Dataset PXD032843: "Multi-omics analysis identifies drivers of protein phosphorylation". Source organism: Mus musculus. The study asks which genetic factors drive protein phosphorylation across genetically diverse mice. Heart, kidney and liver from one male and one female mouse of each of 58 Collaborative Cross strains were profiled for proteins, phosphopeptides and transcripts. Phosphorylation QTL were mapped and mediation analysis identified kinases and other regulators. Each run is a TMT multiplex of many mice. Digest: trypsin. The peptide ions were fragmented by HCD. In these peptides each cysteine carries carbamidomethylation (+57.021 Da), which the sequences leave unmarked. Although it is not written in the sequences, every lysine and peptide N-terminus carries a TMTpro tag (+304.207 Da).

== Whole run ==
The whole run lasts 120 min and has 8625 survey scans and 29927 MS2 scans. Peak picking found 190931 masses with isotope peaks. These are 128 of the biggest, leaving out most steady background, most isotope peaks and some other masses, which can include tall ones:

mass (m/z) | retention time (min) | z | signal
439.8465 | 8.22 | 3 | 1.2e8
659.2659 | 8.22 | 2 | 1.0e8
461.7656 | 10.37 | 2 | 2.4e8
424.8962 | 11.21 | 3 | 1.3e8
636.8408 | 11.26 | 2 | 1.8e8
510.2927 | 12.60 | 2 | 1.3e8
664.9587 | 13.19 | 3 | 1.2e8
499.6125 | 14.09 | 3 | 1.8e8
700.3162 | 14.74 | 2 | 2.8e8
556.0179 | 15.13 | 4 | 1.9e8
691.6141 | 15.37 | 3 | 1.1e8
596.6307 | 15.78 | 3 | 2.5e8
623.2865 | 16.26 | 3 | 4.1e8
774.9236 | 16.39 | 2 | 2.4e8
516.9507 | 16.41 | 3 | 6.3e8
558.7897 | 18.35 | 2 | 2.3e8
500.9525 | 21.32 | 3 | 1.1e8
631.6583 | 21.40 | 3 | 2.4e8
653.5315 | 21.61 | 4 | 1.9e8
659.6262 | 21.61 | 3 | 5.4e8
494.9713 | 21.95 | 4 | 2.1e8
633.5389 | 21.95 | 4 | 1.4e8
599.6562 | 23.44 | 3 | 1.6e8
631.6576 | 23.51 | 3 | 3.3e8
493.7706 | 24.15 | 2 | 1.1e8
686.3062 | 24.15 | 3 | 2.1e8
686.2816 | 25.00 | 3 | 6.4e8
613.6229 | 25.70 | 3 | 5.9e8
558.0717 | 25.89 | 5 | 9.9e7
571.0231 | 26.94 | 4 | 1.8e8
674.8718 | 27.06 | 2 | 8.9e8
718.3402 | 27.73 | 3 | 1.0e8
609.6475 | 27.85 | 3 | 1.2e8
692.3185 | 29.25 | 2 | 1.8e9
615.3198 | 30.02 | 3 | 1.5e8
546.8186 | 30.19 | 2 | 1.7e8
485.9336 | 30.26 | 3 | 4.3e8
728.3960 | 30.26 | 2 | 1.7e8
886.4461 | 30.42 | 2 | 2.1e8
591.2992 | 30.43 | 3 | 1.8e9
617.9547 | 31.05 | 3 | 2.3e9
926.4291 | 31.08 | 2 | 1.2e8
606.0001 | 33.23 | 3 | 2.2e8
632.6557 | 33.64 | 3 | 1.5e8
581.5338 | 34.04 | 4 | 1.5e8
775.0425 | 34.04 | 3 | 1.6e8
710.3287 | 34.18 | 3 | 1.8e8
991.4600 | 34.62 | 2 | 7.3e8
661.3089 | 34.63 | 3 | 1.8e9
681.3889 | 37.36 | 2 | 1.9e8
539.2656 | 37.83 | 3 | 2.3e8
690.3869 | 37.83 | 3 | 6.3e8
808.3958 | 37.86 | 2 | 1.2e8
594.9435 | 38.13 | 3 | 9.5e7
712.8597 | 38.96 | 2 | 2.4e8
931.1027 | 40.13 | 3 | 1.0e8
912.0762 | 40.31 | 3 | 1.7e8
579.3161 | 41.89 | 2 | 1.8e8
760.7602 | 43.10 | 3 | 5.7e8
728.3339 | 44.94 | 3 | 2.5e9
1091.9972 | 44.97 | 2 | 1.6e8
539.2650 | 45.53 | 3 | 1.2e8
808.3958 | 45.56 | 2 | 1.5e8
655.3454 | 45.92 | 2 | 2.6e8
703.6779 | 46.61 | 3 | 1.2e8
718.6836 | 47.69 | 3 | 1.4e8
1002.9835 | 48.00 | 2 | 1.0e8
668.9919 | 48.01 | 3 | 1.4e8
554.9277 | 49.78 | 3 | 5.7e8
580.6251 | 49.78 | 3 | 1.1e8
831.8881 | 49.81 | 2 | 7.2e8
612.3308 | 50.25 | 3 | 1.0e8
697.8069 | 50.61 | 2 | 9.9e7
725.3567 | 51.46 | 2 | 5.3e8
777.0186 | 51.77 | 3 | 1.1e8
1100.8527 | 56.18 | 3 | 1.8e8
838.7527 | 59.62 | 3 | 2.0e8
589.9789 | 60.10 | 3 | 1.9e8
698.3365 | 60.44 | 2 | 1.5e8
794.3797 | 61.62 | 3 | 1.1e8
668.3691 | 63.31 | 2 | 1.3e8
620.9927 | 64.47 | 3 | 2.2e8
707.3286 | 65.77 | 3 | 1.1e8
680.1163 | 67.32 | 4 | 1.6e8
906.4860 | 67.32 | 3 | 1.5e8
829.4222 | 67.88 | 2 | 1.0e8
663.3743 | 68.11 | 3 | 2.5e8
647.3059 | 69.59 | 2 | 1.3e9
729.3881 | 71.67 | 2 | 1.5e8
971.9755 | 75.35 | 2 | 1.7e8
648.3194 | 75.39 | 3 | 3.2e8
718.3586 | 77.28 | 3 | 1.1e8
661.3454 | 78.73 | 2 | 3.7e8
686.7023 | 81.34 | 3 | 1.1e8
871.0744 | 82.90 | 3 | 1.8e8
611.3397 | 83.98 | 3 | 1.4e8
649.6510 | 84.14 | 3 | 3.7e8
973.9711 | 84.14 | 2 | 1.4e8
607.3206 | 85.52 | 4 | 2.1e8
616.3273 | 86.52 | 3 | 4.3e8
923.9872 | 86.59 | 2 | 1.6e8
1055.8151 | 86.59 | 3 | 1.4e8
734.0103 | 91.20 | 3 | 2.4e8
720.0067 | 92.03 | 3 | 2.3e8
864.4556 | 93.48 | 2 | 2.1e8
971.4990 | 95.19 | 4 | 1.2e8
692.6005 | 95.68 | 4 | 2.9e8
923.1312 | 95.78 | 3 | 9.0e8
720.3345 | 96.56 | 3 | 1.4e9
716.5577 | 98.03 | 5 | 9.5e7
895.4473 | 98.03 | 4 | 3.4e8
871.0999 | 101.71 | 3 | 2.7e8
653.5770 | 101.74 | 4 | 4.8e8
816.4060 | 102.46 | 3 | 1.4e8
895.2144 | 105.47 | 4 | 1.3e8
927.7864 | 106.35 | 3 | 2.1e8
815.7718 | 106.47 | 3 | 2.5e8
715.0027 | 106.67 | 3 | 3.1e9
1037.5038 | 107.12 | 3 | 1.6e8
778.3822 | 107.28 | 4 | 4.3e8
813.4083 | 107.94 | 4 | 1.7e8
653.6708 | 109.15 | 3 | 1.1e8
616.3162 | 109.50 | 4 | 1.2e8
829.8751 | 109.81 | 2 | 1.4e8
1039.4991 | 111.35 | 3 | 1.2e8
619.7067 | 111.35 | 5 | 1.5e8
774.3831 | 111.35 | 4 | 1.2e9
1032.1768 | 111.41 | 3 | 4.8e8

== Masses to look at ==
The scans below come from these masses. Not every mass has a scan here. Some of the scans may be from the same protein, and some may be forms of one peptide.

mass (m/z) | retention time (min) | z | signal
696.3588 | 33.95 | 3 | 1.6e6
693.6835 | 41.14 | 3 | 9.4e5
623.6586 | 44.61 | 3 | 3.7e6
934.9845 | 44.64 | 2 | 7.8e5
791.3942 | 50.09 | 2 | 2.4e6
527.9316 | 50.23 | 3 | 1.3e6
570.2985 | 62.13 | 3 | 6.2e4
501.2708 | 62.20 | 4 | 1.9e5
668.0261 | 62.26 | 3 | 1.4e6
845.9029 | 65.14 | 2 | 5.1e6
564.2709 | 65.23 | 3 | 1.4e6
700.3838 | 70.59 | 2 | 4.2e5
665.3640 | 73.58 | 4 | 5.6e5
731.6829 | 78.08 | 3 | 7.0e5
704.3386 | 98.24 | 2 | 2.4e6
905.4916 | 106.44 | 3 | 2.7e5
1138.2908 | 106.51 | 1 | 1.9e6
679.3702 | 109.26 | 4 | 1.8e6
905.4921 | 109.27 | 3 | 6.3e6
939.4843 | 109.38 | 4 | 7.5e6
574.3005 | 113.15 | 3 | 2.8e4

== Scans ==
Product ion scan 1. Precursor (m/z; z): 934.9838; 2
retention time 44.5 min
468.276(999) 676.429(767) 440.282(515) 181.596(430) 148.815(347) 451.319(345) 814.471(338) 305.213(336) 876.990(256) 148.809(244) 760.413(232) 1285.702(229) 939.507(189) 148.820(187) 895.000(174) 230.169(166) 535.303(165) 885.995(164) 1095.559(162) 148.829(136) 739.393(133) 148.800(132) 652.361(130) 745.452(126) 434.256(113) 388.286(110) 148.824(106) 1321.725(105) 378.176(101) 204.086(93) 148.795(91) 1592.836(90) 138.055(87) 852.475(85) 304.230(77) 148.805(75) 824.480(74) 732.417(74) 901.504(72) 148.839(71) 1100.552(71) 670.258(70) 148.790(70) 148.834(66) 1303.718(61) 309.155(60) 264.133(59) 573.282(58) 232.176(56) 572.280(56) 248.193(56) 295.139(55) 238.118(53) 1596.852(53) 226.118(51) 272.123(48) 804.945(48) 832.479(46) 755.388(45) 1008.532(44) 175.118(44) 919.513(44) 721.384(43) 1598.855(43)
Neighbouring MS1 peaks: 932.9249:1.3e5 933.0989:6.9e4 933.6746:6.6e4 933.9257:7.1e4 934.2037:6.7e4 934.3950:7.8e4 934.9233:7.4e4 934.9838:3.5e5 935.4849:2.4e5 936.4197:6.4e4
Fragment annotation: y(1) = 451.319, y(3) = 676.429, b(1) = 468.276, b(3) = 652.361, b(4) = 739.393, b(5) = 852.475, b(6) = 939.507, y(4)-H3PO4 = 745.452, y(5)-H3PO4 = 832.479, y(6)-H3PO4 = 919.513, y(10)-H3PO4 = 1303.718, b(4)-H2O = 721.384, b(7)-H2O = 1008.532, b(8)-H3PO4 = 1095.559, a(1) = 440.282, a(5) = 824.480, precursor-H3PO4^2+ = 885.995, internal PQ = 226.118, internal PSS = 272.123, whole tag = 305.213
Possible sequences: {"YPSSISSS[Phospho]PQK": 0.95}
Source protein: Ubiquitin-associated protein 2-like (Ubap2l, Q80X50)

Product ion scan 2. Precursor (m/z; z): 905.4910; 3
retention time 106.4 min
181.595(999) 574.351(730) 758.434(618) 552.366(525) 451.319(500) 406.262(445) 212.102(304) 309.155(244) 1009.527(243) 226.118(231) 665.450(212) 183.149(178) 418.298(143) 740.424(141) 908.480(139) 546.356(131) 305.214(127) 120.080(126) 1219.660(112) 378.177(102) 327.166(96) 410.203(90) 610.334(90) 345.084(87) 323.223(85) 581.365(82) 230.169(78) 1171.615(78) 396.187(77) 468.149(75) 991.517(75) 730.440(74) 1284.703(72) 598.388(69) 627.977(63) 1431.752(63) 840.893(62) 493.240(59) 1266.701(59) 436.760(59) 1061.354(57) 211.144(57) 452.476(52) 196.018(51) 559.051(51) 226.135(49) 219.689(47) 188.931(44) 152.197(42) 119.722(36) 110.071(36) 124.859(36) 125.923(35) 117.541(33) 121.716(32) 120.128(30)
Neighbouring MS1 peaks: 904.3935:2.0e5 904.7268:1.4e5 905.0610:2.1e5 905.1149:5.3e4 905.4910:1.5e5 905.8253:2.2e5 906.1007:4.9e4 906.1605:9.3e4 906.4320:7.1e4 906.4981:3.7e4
Fragment annotation: y(1) = 451.319, y(2) = 552.366, y(3) = 665.450, y(4) = 908.480, y(5) = 1009.527, y(7) = 1219.660, y(7)^2+ = 610.334, b(1) = 406.262, b(3) = 574.351, b(5) = 758.434, b(9) = 1171.615, b(10) = 1284.703, y(5)-H2O = 991.517, b(5)-H2O = 740.424, b(10)-H2O = 1266.701, a(3) = 546.356, a(5) = 730.440, internal LP-CO = 183.149, internal LP = 211.144, internal PN = 212.102, internal PQ = 226.118, internal PNP = 309.155, internal PQT = 327.166, internal TY[Phospho] = 345.084, internal PSPQ = 410.203, whole tag = 305.214
Possible sequences: {"TPAPSPQTSLPNPITY[Phospho]LTK": 0.99}
Source protein: NADH dehydrogenase [ubiquinone] 1 beta subcomplex subunit 10 (Ndufb10, Q9DCS9)

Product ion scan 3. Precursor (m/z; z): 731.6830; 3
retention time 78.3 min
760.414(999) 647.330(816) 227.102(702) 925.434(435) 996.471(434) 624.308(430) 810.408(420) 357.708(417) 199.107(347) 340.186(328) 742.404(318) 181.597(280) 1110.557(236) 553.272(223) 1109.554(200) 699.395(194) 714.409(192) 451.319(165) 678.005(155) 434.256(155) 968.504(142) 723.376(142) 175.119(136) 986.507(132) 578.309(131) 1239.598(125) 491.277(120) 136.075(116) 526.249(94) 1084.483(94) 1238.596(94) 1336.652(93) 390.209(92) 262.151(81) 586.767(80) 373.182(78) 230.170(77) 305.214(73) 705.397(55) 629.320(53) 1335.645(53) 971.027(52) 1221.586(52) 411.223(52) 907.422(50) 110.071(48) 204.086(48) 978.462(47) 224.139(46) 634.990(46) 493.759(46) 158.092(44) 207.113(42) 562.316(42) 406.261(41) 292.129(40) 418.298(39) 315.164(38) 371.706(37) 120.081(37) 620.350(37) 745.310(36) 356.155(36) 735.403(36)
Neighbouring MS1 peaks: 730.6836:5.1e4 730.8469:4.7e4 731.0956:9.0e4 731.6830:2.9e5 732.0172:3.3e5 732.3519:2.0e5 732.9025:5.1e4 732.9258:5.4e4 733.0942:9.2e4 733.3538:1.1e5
Fragment annotation: y(1) = 175.119, y(2) = 262.151, y(3) = 390.209, y(4) = 553.272, y(5) = 624.308, y(6) = 723.376, y(7) = 810.408, y(8) = 925.434, y(9) = 996.471, y(10) = 1109.554, y(11) = 1238.596, y(12) = 1335.645, b(1) = 434.256, b(2) = 491.277, b(3) = 578.309, b(4) = 745.310, b(7) = 1084.483, y(1)-NH3 = 158.092, y(3)-NH3 = 373.182, y(8)-H2O = 907.422, y(9)-H2O = 978.462, b(4)-H3PO4 = 647.330, b(5)-H3PO4 = 760.414, b(7)-H3PO4 = 986.507, a(1) = 406.261, internal PE-CO = 199.107, internal PE = 227.102, internal YQ = 292.129, internal IPE = 340.186, internal PELA = 411.223, internal PELAD = 526.249, imm(Y) = 136.075, whole tag = 305.214, y(10) 13C = 1110.557, y(11) 13C = 1239.598
Possible sequences: {"EGSS[Phospho]IPELADSVAYQSR": 0.98}
Source protein: A-kinase anchor protein 9 (Akap9, Q70FJ1)

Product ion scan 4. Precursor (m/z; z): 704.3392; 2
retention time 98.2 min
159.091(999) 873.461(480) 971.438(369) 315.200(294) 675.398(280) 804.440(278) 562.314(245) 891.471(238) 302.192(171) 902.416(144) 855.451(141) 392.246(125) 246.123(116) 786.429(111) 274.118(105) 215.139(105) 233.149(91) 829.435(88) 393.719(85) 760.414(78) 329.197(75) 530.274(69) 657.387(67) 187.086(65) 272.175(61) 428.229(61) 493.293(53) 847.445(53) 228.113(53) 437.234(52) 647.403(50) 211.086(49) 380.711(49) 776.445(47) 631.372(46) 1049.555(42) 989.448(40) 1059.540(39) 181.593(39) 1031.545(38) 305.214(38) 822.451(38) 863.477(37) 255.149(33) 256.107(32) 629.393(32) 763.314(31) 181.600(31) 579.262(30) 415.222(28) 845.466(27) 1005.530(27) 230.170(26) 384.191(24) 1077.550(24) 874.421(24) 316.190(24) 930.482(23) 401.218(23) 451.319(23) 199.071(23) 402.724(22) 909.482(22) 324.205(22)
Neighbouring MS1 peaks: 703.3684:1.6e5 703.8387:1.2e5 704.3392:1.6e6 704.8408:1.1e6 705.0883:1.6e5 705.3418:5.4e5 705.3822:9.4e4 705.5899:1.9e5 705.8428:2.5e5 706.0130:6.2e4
Fragment annotation: y(2) = 233.149, b(1) = 392.246, b(2) = 493.293, b(5) = 902.416, b(6) = 989.448, y(2)-H2O = 215.139, y(3)-H2O = 401.218, b(3)-H3PO4 = 562.314, b(4)-H3PO4 = 675.398, b(5)-H3PO4 = 804.440, b(6)-H3PO4 = 891.471, b(6)-H2O = 971.438, b(7)-H3PO4 = 1077.550, a(5) = 874.421, internal SW-CO = 246.123, internal SW-H2O = 256.107, internal SW = 274.118, imm(W) = 159.091, whole tag = 305.214
Possible sequences: {"STS[Phospho]LESWLT": 0.99}
Source protein: A-kinase anchor protein 6 (Akap6, Q2VEB4)

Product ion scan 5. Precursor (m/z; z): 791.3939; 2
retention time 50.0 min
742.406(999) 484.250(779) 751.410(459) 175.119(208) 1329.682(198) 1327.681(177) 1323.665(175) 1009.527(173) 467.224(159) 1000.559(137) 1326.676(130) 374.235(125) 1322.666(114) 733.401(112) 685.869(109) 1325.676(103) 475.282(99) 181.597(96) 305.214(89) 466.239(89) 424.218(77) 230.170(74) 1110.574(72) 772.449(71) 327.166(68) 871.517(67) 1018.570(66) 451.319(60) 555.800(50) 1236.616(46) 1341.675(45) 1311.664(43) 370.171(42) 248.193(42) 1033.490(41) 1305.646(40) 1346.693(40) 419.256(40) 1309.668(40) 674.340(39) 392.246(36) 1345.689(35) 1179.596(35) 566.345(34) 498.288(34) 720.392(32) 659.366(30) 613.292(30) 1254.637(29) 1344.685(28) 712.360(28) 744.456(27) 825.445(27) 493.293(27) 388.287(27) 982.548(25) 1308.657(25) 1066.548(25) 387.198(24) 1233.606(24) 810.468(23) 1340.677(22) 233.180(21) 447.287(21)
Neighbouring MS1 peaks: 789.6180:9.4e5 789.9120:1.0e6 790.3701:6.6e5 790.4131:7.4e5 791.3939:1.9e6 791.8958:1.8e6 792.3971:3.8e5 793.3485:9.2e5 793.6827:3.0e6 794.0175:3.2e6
Fragment annotation: y(1) = 175.119, y(3) = 387.198, y(4) = 484.250, y(5) = 613.292, y(6) = 712.360, y(7) = 825.445, y(9) = 1009.527, y(10) = 1110.574, y(3)-NH3 = 370.171, y(4)-H2O = 466.239, y(4)-NH3 = 467.224, b(2)-H3PO4 = 475.282, b(4)-H3PO4 = 659.366, b(5)-H3PO4 = 772.449, b(6)-H3PO4 = 871.517, b(7)-H3PO4 = 1000.559, precursor-H3PO4^2+ = 742.406, whole tag = 305.214
Possible sequences: {"S[Phospho]TPSLVEPPDR": 0.90, "ST[Phospho]PSLVEPPDR": 0.10}
Positional isomers that this scan does not fully resolve.
Source protein: A-kinase anchor protein 6 (Akap6, Q2VEB4)

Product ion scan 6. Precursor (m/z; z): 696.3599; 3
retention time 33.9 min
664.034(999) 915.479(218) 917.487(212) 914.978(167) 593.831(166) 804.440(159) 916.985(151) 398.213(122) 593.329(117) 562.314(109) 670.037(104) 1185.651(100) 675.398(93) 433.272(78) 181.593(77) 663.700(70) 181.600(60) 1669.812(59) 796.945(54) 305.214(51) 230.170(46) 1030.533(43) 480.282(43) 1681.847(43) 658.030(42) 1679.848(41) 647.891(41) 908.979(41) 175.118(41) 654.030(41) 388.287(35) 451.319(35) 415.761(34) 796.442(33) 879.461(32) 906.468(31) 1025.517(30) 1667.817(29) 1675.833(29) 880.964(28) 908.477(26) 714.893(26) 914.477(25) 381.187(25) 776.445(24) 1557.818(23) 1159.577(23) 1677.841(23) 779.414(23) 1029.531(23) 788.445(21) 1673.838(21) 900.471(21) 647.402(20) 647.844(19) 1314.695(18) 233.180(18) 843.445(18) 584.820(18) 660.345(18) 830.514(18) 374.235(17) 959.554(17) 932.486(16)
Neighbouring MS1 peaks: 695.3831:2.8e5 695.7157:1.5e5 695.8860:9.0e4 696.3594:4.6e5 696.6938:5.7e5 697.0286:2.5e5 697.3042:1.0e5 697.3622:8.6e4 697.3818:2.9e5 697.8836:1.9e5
Fragment annotation: y(1) = 175.118, b(1) = 433.272, b(2) = 562.314, b(3) = 675.398, b(4) = 804.440, b(6) = 1030.533, b(7) = 1159.577, b(8)^2+ = 796.442, y(4)-H3PO4 = 398.213, y(5)-H3PO4 = 830.514, y(5)-H3PO4^2+ = 415.761, y(6)-H3PO4 = 959.554, y(6)-H3PO4^2+ = 480.282, y(8)-H3PO4 = 1185.651, y(8)-H3PO4^2+ = 593.329, y(9)-H3PO4 = 1314.695, a(3) = 647.402, a(4) = 776.445, precursor-H3PO4^3+ = 663.700, internal PEEK = 788.445, whole tag = 305.214, y(8)-H3PO4^2+ 13C = 593.831, b(8)^2+ 13C = 796.945
Possible sequences: {"QELEPEEKPGS[Phospho]R": 0.99}
Source protein: A-kinase anchor protein 9 (Akap9, Q70FJ1)

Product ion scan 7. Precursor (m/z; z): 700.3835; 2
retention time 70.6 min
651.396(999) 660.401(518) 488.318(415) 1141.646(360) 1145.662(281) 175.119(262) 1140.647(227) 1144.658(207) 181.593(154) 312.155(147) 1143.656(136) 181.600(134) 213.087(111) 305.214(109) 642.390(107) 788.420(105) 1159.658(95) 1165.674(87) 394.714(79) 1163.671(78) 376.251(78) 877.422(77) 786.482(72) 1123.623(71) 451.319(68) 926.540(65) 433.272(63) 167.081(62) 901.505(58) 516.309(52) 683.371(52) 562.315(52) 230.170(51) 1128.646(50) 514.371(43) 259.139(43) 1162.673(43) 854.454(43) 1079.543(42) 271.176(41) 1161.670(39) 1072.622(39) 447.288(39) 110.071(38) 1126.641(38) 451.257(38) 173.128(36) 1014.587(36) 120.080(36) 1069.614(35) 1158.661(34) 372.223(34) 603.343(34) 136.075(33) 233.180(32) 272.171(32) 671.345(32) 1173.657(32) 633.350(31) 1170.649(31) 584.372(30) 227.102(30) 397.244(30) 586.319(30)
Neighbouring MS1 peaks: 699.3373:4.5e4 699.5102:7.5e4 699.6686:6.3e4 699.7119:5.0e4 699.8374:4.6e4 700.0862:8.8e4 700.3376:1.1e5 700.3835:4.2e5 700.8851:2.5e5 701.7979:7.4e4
Fragment annotation: y(1) = 175.119, y(4) = 514.371, y(7) = 786.482, b(1) = 376.251, b(2) = 447.288, y(2)-NH3 = 271.176, y(9)-H3PO4 = 926.540, b(3)-H3PO4 = 516.309, b(4)-H3PO4 = 603.343, b(6)-H3PO4 = 788.420, b(7)-H3PO4 = 901.505, b(8)-H3PO4 = 1014.587, precursor-H3PO4^2+ = 651.396, whole tag = 305.214
Possible sequences: {"AAS[Phospho]SANLLLR": 0.99}
Source protein: Echinoderm microtubule-associated protein-like 3 (Eml3, Q8VC03)

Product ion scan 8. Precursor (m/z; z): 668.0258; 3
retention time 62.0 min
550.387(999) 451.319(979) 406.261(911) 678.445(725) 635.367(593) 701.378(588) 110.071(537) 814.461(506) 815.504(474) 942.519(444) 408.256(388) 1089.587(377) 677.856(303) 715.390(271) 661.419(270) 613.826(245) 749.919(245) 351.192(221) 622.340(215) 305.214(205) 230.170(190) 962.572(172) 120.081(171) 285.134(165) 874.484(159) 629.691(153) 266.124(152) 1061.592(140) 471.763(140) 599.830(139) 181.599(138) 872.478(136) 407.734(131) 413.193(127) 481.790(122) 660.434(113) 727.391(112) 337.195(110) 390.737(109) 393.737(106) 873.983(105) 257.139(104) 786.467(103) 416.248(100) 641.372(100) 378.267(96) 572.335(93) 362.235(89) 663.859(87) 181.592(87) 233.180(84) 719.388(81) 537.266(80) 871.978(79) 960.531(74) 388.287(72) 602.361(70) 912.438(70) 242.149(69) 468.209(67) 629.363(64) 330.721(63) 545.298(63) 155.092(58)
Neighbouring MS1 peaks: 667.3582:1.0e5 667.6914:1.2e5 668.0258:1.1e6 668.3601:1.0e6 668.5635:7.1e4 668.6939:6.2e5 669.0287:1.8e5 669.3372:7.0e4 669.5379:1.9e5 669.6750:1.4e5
Fragment annotation: y(1) = 451.319, y(2) = 550.387, y(3) = 678.445, y(4) = 815.504, y(4)^2+ = 408.256, y(5) = 962.572, y(5)^2+ = 481.790, y(7)^2+ = 602.361, b(1) = 406.261, b(5) = 912.438, y(3)-H2O = 660.434, y(3)-NH3 = 661.419, y(10)-H3PO4^2+ = 749.919, b(3)-H3PO4 = 572.335, b(4)-H3PO4 = 701.378, b(5)-H3PO4 = 814.461, b(6)-H3PO4 = 942.519, b(7)-H3PO4 = 1089.587, b(8)-H3PO4^2+ = 613.826, b(9)-H3PO4^2+ = 677.856, b(10)-H3PO4^2+ = 727.391, a(1) = 378.267, precursor-H3PO4^3+ = 635.367, internal IQ = 242.149, internal FH-CO = 257.139, internal HQ = 266.124, internal FH = 285.134, internal QFH = 413.193, imm(H) = 110.071, imm(F) = 120.081, whole tag = 305.214
Possible sequences: {"TPS[Phospho]EIQFHQVK": 0.98}
Source protein: Mitogen-activated protein kinase kinase kinase kinase 2 (Map4k2, Q61161)

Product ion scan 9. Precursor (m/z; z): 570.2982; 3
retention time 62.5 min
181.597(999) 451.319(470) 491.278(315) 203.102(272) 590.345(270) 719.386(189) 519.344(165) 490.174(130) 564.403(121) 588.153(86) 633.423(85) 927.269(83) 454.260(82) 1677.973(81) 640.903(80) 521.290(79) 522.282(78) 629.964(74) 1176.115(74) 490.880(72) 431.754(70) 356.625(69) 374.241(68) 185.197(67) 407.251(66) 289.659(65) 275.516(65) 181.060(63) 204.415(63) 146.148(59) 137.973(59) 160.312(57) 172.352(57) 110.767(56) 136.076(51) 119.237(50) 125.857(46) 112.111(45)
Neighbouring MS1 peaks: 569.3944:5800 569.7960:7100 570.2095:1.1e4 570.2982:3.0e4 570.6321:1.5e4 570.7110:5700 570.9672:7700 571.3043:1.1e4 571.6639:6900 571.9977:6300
Fragment annotation: y(1) = 451.319, y(2) = 564.403, b(2) = 491.278, b(3) = 590.345, b(4) = 719.386, y(3)-H3PO4 = 633.423
Possible sequences: {"DAVEQMS[Phospho]LK": 0.95}
Source protein: A-kinase anchor protein 6 (Akap6, Q2VEB4)

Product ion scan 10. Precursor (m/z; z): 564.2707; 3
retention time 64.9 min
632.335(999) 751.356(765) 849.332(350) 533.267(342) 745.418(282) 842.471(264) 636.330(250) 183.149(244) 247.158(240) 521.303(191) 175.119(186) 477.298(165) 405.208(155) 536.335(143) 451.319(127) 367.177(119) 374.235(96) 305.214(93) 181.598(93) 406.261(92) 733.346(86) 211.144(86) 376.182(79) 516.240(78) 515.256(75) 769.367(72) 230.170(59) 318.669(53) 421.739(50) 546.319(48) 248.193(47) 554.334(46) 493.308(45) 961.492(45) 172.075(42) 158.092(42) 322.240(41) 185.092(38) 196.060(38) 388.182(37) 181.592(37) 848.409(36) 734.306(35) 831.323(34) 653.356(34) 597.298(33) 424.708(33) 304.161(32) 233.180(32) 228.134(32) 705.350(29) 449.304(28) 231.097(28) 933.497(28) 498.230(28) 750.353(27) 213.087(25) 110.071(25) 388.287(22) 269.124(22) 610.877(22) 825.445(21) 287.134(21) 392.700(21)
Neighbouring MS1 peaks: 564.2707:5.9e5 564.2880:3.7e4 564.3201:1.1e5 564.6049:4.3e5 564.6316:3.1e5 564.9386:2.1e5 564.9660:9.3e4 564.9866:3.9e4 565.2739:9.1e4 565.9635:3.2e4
Fragment annotation: y(1) = 175.119, y(2) = 304.161, y(3) = 405.208, y(4) = 533.267, y(5) = 632.335, y(6) = 745.418, y(7) = 842.471, y(7)^2+ = 421.739, b(3) = 734.306, b(4) = 849.332, y(1)-NH3 = 158.092, y(2)-NH3 = 287.134, y(3)-NH3 = 388.182, y(4)-H2O = 515.256, y(4)-NH3 = 516.240, y(7)-NH3 = 825.445, b(2)-H3PO4 = 521.303, b(3)-H3PO4 = 636.330, b(4)-H3PO4 = 751.356, b(4)-H2O = 831.323, b(5)-H3PO4 = 848.409, b(6)-H3PO4 = 961.492, internal PI-CO = 183.149, internal DP-CO = 185.092, internal PI = 211.144, internal DP = 213.087, internal VQ = 228.134, internal TE = 231.097, whole tag = 305.214
Possible sequences: {"S[Phospho]FDDPIVQTER": 0.99}
Source protein: Heat shock 70 kDa protein 4L (Hspa4l, P48722)

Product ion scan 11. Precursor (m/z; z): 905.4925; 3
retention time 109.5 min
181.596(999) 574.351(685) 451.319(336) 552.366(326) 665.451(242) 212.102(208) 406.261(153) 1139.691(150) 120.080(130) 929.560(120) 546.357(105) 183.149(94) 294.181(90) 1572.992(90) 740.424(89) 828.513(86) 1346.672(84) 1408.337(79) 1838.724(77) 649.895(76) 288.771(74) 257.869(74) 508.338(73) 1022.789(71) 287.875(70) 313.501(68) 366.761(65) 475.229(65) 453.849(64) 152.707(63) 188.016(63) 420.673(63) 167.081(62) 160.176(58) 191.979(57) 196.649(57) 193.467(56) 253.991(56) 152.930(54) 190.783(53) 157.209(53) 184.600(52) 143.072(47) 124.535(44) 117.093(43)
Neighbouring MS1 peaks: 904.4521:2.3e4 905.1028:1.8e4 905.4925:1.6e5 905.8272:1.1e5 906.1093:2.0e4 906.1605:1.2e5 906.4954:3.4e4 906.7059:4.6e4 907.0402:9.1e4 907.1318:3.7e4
The same precursor as scan 2, but 3 min later. A modification may sit on another residue here, which would move the fragments between the two sites. Shared peaks include scan 2's b(1), b(3), y(1), y(2) and y(3).
Fragment annotation: y(1) = 451.319, y(2) = 552.366, y(3) = 665.451, y(4) = 828.513, y(5) = 929.560, y(7) = 1139.691, b(1) = 406.261, b(3) = 574.351, b(5)-H3PO4 = 740.424, b(10)-H2O = 1346.672, a(3) = 546.357, internal PN = 212.102
Possible sequences: {"TPAPS[Phospho]PQTSLPNPITYLTK": 0.90}
Source protein: NADH dehydrogenase [ubiquinone] 1 beta subcomplex subunit 10 (Ndufb10, Q9DCS9)

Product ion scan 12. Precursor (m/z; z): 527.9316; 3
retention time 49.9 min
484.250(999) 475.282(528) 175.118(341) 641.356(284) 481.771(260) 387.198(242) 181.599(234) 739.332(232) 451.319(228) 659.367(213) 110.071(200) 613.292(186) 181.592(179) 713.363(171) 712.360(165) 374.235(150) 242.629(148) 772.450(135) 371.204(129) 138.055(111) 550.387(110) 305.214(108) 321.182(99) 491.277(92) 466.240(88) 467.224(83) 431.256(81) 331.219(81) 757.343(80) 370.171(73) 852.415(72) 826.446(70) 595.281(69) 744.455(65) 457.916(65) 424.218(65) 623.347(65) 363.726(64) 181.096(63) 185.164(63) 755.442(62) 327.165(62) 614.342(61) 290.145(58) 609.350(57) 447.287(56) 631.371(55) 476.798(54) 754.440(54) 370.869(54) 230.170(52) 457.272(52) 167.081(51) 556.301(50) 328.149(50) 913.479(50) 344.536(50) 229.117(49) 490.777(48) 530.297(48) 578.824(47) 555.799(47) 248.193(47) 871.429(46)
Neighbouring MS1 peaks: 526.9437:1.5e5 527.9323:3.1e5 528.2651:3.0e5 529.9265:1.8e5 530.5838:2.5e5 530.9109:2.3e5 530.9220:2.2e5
Same neutral mass as scan 5, at another charge and at about the same time. Shared peaks include scan 5's y(1), y(3), y(4), y(5) and y(6).
Fragment annotation: y(1) = 175.118, y(2) = 290.145, y(3) = 387.198, y(4) = 484.250, y(4)^2+ = 242.629, y(5) = 613.292, y(6) = 712.360, b(4) = 757.343, y(3)-NH3 = 370.171, y(4)-H2O = 466.240, y(4)-NH3 = 467.224, y(5)-H2O = 595.281, b(2)-H3PO4 = 475.282, b(4)-H3PO4 = 659.367, b(4)-H2O = 739.332, b(5)-H3PO4 = 772.450, b(5)-H2O = 852.415, internal VE = 229.117, whole tag = 305.214
Possible sequences: {"S[Phospho]TPSLVEPPDR": 0.65, "ST[Phospho]PSLVEPPDR": 0.30}
Positional isomers that this scan does not fully resolve.
Source protein: A-kinase anchor protein 6 (Akap6, Q2VEB4)

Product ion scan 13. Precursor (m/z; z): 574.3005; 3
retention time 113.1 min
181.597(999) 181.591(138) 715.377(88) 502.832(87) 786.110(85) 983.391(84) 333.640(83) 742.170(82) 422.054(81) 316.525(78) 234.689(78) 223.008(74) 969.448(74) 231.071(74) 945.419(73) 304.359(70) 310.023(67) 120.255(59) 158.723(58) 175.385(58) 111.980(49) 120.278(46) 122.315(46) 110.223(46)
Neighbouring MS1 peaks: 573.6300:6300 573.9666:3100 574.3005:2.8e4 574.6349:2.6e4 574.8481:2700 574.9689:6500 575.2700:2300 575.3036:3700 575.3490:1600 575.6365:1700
Fragment annotation: nothing assigned
Possible sequences: no confident match

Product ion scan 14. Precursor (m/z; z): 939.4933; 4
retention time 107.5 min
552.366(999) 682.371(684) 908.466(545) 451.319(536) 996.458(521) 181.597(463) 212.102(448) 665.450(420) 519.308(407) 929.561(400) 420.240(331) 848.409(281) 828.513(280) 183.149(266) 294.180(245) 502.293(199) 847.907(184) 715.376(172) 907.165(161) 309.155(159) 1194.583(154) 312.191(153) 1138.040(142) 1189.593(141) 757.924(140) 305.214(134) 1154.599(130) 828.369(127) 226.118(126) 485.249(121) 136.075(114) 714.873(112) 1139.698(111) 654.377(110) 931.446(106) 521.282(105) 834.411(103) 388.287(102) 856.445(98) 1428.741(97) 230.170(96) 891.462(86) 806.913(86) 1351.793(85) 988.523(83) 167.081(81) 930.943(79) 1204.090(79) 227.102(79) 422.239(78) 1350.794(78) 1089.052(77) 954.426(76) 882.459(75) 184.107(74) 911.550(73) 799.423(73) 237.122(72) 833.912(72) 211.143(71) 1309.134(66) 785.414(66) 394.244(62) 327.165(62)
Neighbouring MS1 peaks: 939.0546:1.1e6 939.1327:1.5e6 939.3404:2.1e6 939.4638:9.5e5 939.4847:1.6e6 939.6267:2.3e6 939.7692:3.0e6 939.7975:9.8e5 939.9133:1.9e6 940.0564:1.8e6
Against scan 11, this peptide measures about 1040.49 Da heavier. Recurring here: scan 11's y(1), y(2), y(3), y(4), y(5) and y(7).
Fragment annotation: y(1) = 451.319, y(2) = 552.366, y(3) = 665.450, y(4) = 828.513, y(5) = 929.561, y(7) = 1139.698, y(9) = 1350.794, b(1) = 420.240, b(2) = 519.308, b(3) = 682.371, b(5) = 908.466, b(8) = 1189.593, b(12)^2+ = 847.907, y(5)-H2O = 911.550, b(10)-H3PO4 = 1428.741, b(10)-H3PO4^2+ = 714.873, b(14)-H2O^2+ = 930.943, b(18)-NH3^2+ = 1138.040, b(19)-NH3^2+ = 1194.583, a(3) = 654.377, internal LP-CO = 183.149, internal PN-CO = 184.107, internal LP = 211.143, internal PN = 212.102, internal PQ = 226.118, internal PE = 227.102, internal PIT-H2O = 294.180, internal PNP = 309.155, internal PIT = 312.191, internal PQT = 327.165, internal LPNP = 422.239, imm(Y) = 136.075, whole tag = 305.214, b(10)-H3PO4^2+ 13C = 715.376, b(12)^2+ 13C = 848.409, b(14)-H2O^2+ 13C = 931.446, y(9) 13C = 1351.793
Possible sequences: {"DVYPEPPSRT[Phospho]PAPSPQTSLPNPITYLTK": 0.70, "DVYPEPPS[Phospho]RTPAPSPQTSLPNPITYLTK": 0.20}
Positional isomers that this scan does not fully resolve.
Source protein: NADH dehydrogenase [ubiquinone] 1 beta subcomplex subunit 10 (Ndufb10, Q9DCS9)

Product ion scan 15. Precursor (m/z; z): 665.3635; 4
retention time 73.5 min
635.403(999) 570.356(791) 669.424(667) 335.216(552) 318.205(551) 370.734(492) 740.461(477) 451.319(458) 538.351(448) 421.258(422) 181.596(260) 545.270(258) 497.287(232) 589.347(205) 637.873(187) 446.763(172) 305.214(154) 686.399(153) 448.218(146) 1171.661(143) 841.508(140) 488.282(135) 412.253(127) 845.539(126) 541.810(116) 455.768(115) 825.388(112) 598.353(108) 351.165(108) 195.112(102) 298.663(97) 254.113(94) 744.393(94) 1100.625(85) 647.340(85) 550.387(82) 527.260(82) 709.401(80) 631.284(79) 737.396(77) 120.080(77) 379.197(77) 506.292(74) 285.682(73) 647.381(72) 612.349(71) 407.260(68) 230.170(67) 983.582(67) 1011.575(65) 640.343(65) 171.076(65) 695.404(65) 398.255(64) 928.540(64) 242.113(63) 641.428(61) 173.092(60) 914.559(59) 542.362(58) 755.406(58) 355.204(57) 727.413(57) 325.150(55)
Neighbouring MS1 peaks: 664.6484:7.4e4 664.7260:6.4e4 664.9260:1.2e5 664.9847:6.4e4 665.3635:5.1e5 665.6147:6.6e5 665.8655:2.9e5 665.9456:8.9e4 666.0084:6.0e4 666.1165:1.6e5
Fragment annotation: y(1) = 451.319, y(2) = 538.351, y(3) = 635.403, y(3)^2+ = 318.205, y(5) = 845.539, y(9)^2+ = 647.340, y(11)^2+ = 744.393, b(3) = 570.356, b(4) = 669.424, b(5) = 740.461, b(6) = 841.508, b(7) = 928.540, b(9) = 1100.625, b(10) = 1171.661, y(6)-H3PO4 = 914.559, y(9)-H3PO4^2+ = 598.353, y(11)-H3PO4^2+ = 695.404, b(8)-H2O = 1011.575, a(3) = 542.362, a(4) = 641.428, internal AT = 173.092, internal PP = 195.112, internal PPPS = 379.197, whole tag = 305.214
Possible sequences: {"PPAVATSTAAPPPPSS[Phospho]PLPSK": 0.90, "PPAVATSTAAPPPPS[Phospho]SPLPSK": 0.10}
Positional isomers that this scan does not fully resolve.
Source protein: Ubiquitin-associated protein 2-like (Ubap2l, Q80X50)

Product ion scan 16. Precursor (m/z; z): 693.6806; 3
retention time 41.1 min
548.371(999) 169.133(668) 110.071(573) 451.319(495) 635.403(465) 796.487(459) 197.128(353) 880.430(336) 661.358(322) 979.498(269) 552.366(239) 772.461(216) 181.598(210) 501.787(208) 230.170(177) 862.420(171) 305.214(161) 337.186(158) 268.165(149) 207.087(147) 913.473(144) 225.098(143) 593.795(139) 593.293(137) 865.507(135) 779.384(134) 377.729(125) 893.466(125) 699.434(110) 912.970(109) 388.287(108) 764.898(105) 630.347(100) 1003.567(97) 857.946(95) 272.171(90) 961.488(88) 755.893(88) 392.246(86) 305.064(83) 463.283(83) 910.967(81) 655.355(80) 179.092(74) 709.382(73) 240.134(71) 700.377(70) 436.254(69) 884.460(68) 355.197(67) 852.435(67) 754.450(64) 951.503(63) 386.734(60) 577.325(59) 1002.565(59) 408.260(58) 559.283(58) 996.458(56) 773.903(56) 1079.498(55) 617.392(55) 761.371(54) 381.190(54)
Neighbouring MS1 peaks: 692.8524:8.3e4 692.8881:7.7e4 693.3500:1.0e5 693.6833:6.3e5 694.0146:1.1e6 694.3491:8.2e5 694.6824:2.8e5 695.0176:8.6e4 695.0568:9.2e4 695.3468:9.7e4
Fragment annotation: y(1) = 451.319, y(2) = 552.366, y(3) = 699.434, y(4) = 796.487, b(1) = 392.246, b(2) = 463.283, b(3) = 577.325, b(5) = 779.384, b(6) = 880.430, b(7) = 979.498, y(5)-H3PO4 = 865.507, y(6)-H3PO4 = 1002.565, y(6)-H3PO4^2+ = 501.787, b(5)-H2O = 761.371, b(6)-H2O = 862.420, b(7)-H2O = 961.488, b(9)-H3PO4^2+ = 593.293, a(6) = 852.435, a(7) = 951.503, imm(H) = 110.071, whole tag = 305.214, b(9)-H3PO4^2+ 13C = 593.795
Possible sequences: {"SANDSTVHS[Phospho]PFTK": 0.99}
Source protein: Ubiquitin-associated protein 2-like (Ubap2l, Q80X50)

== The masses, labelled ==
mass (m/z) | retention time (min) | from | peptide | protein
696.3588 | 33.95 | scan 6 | QELEPEEKPGS[Phospho]R | Akap9
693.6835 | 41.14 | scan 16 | SANDSTVHS[Phospho]PFTK | Ubap2l
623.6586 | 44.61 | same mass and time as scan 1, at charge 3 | YPSSISSS[Phospho]PQK | Ubap2l
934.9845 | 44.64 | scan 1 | YPSSISSS[Phospho]PQK | Ubap2l
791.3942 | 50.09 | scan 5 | S[Phospho]TPSLVEPPDR (site uncertain) | Akap6
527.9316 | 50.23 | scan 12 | S[Phospho]TPSLVEPPDR (site uncertain) | Akap6
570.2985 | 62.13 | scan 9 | DAVEQMS[Phospho]LK | Akap6
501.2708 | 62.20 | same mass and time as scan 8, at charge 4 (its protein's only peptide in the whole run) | TPS[Phospho]EIQFHQVK | Map4k2 (rests on one peptide)
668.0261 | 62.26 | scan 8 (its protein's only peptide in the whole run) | TPS[Phospho]EIQFHQVK | Map4k2 (rests on one peptide)
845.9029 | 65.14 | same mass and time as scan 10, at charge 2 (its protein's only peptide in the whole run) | S[Phospho]FDDPIVQTER | Hspa4l (rests on one peptide)
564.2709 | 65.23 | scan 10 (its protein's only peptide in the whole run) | S[Phospho]FDDPIVQTER | Hspa4l (rests on one peptide)
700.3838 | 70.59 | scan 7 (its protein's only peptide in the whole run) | AAS[Phospho]SANLLLR | Eml3 (rests on one peptide)
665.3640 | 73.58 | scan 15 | PPAVATSTAAPPPPSS[Phospho]PLPSK (site uncertain) | Ubap2l
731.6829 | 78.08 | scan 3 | EGSS[Phospho]IPELADSVAYQSR | Akap9
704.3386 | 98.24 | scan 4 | STS[Phospho]LESWLT | Akap6
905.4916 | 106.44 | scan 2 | TPAPSPQTSLPNPITY[Phospho]LTK | Ndufb10
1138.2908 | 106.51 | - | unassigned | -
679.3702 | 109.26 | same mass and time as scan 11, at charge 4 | TPAPS[Phospho]PQTSLPNPITYLTK | Ndufb10
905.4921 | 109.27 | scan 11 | TPAPS[Phospho]PQTSLPNPITYLTK | Ndufb10
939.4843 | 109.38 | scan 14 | DVYPEPPSRT[Phospho]PAPSPQTSLPNPITYLTK (site uncertain) | Ndufb10
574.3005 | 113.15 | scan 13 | unassigned | -

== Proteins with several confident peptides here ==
- Scans 1, 15 and 16: 3 peptides of Ubiquitin-associated protein 2-like (Ubap2l, Q80X50). These scans cover residues 428-440, 459-479 and 622-632 of its 1107 residues.
- Scans 2, 11 and 14: 2 peptides of NADH dehydrogenase [ubiquinone] 1 beta subcomplex subunit 10 (Ndufb10, Q9DCS9). These scans cover residues 8-35 of its 176 residues.
- Scans 3 and 6: 2 peptides of A-kinase anchor protein 9 (Akap9, Q70FJ1). These scans cover residues 2786-2802 and 3337-3348 of its 3797 residues.
- Scans 4, 5, 9 and 12: 3 peptides of A-kinase anchor protein 6 (Akap6, Q2VEB4). These scans cover residues 423-433, 921-929 and 1590-1598 of its 2308 residues.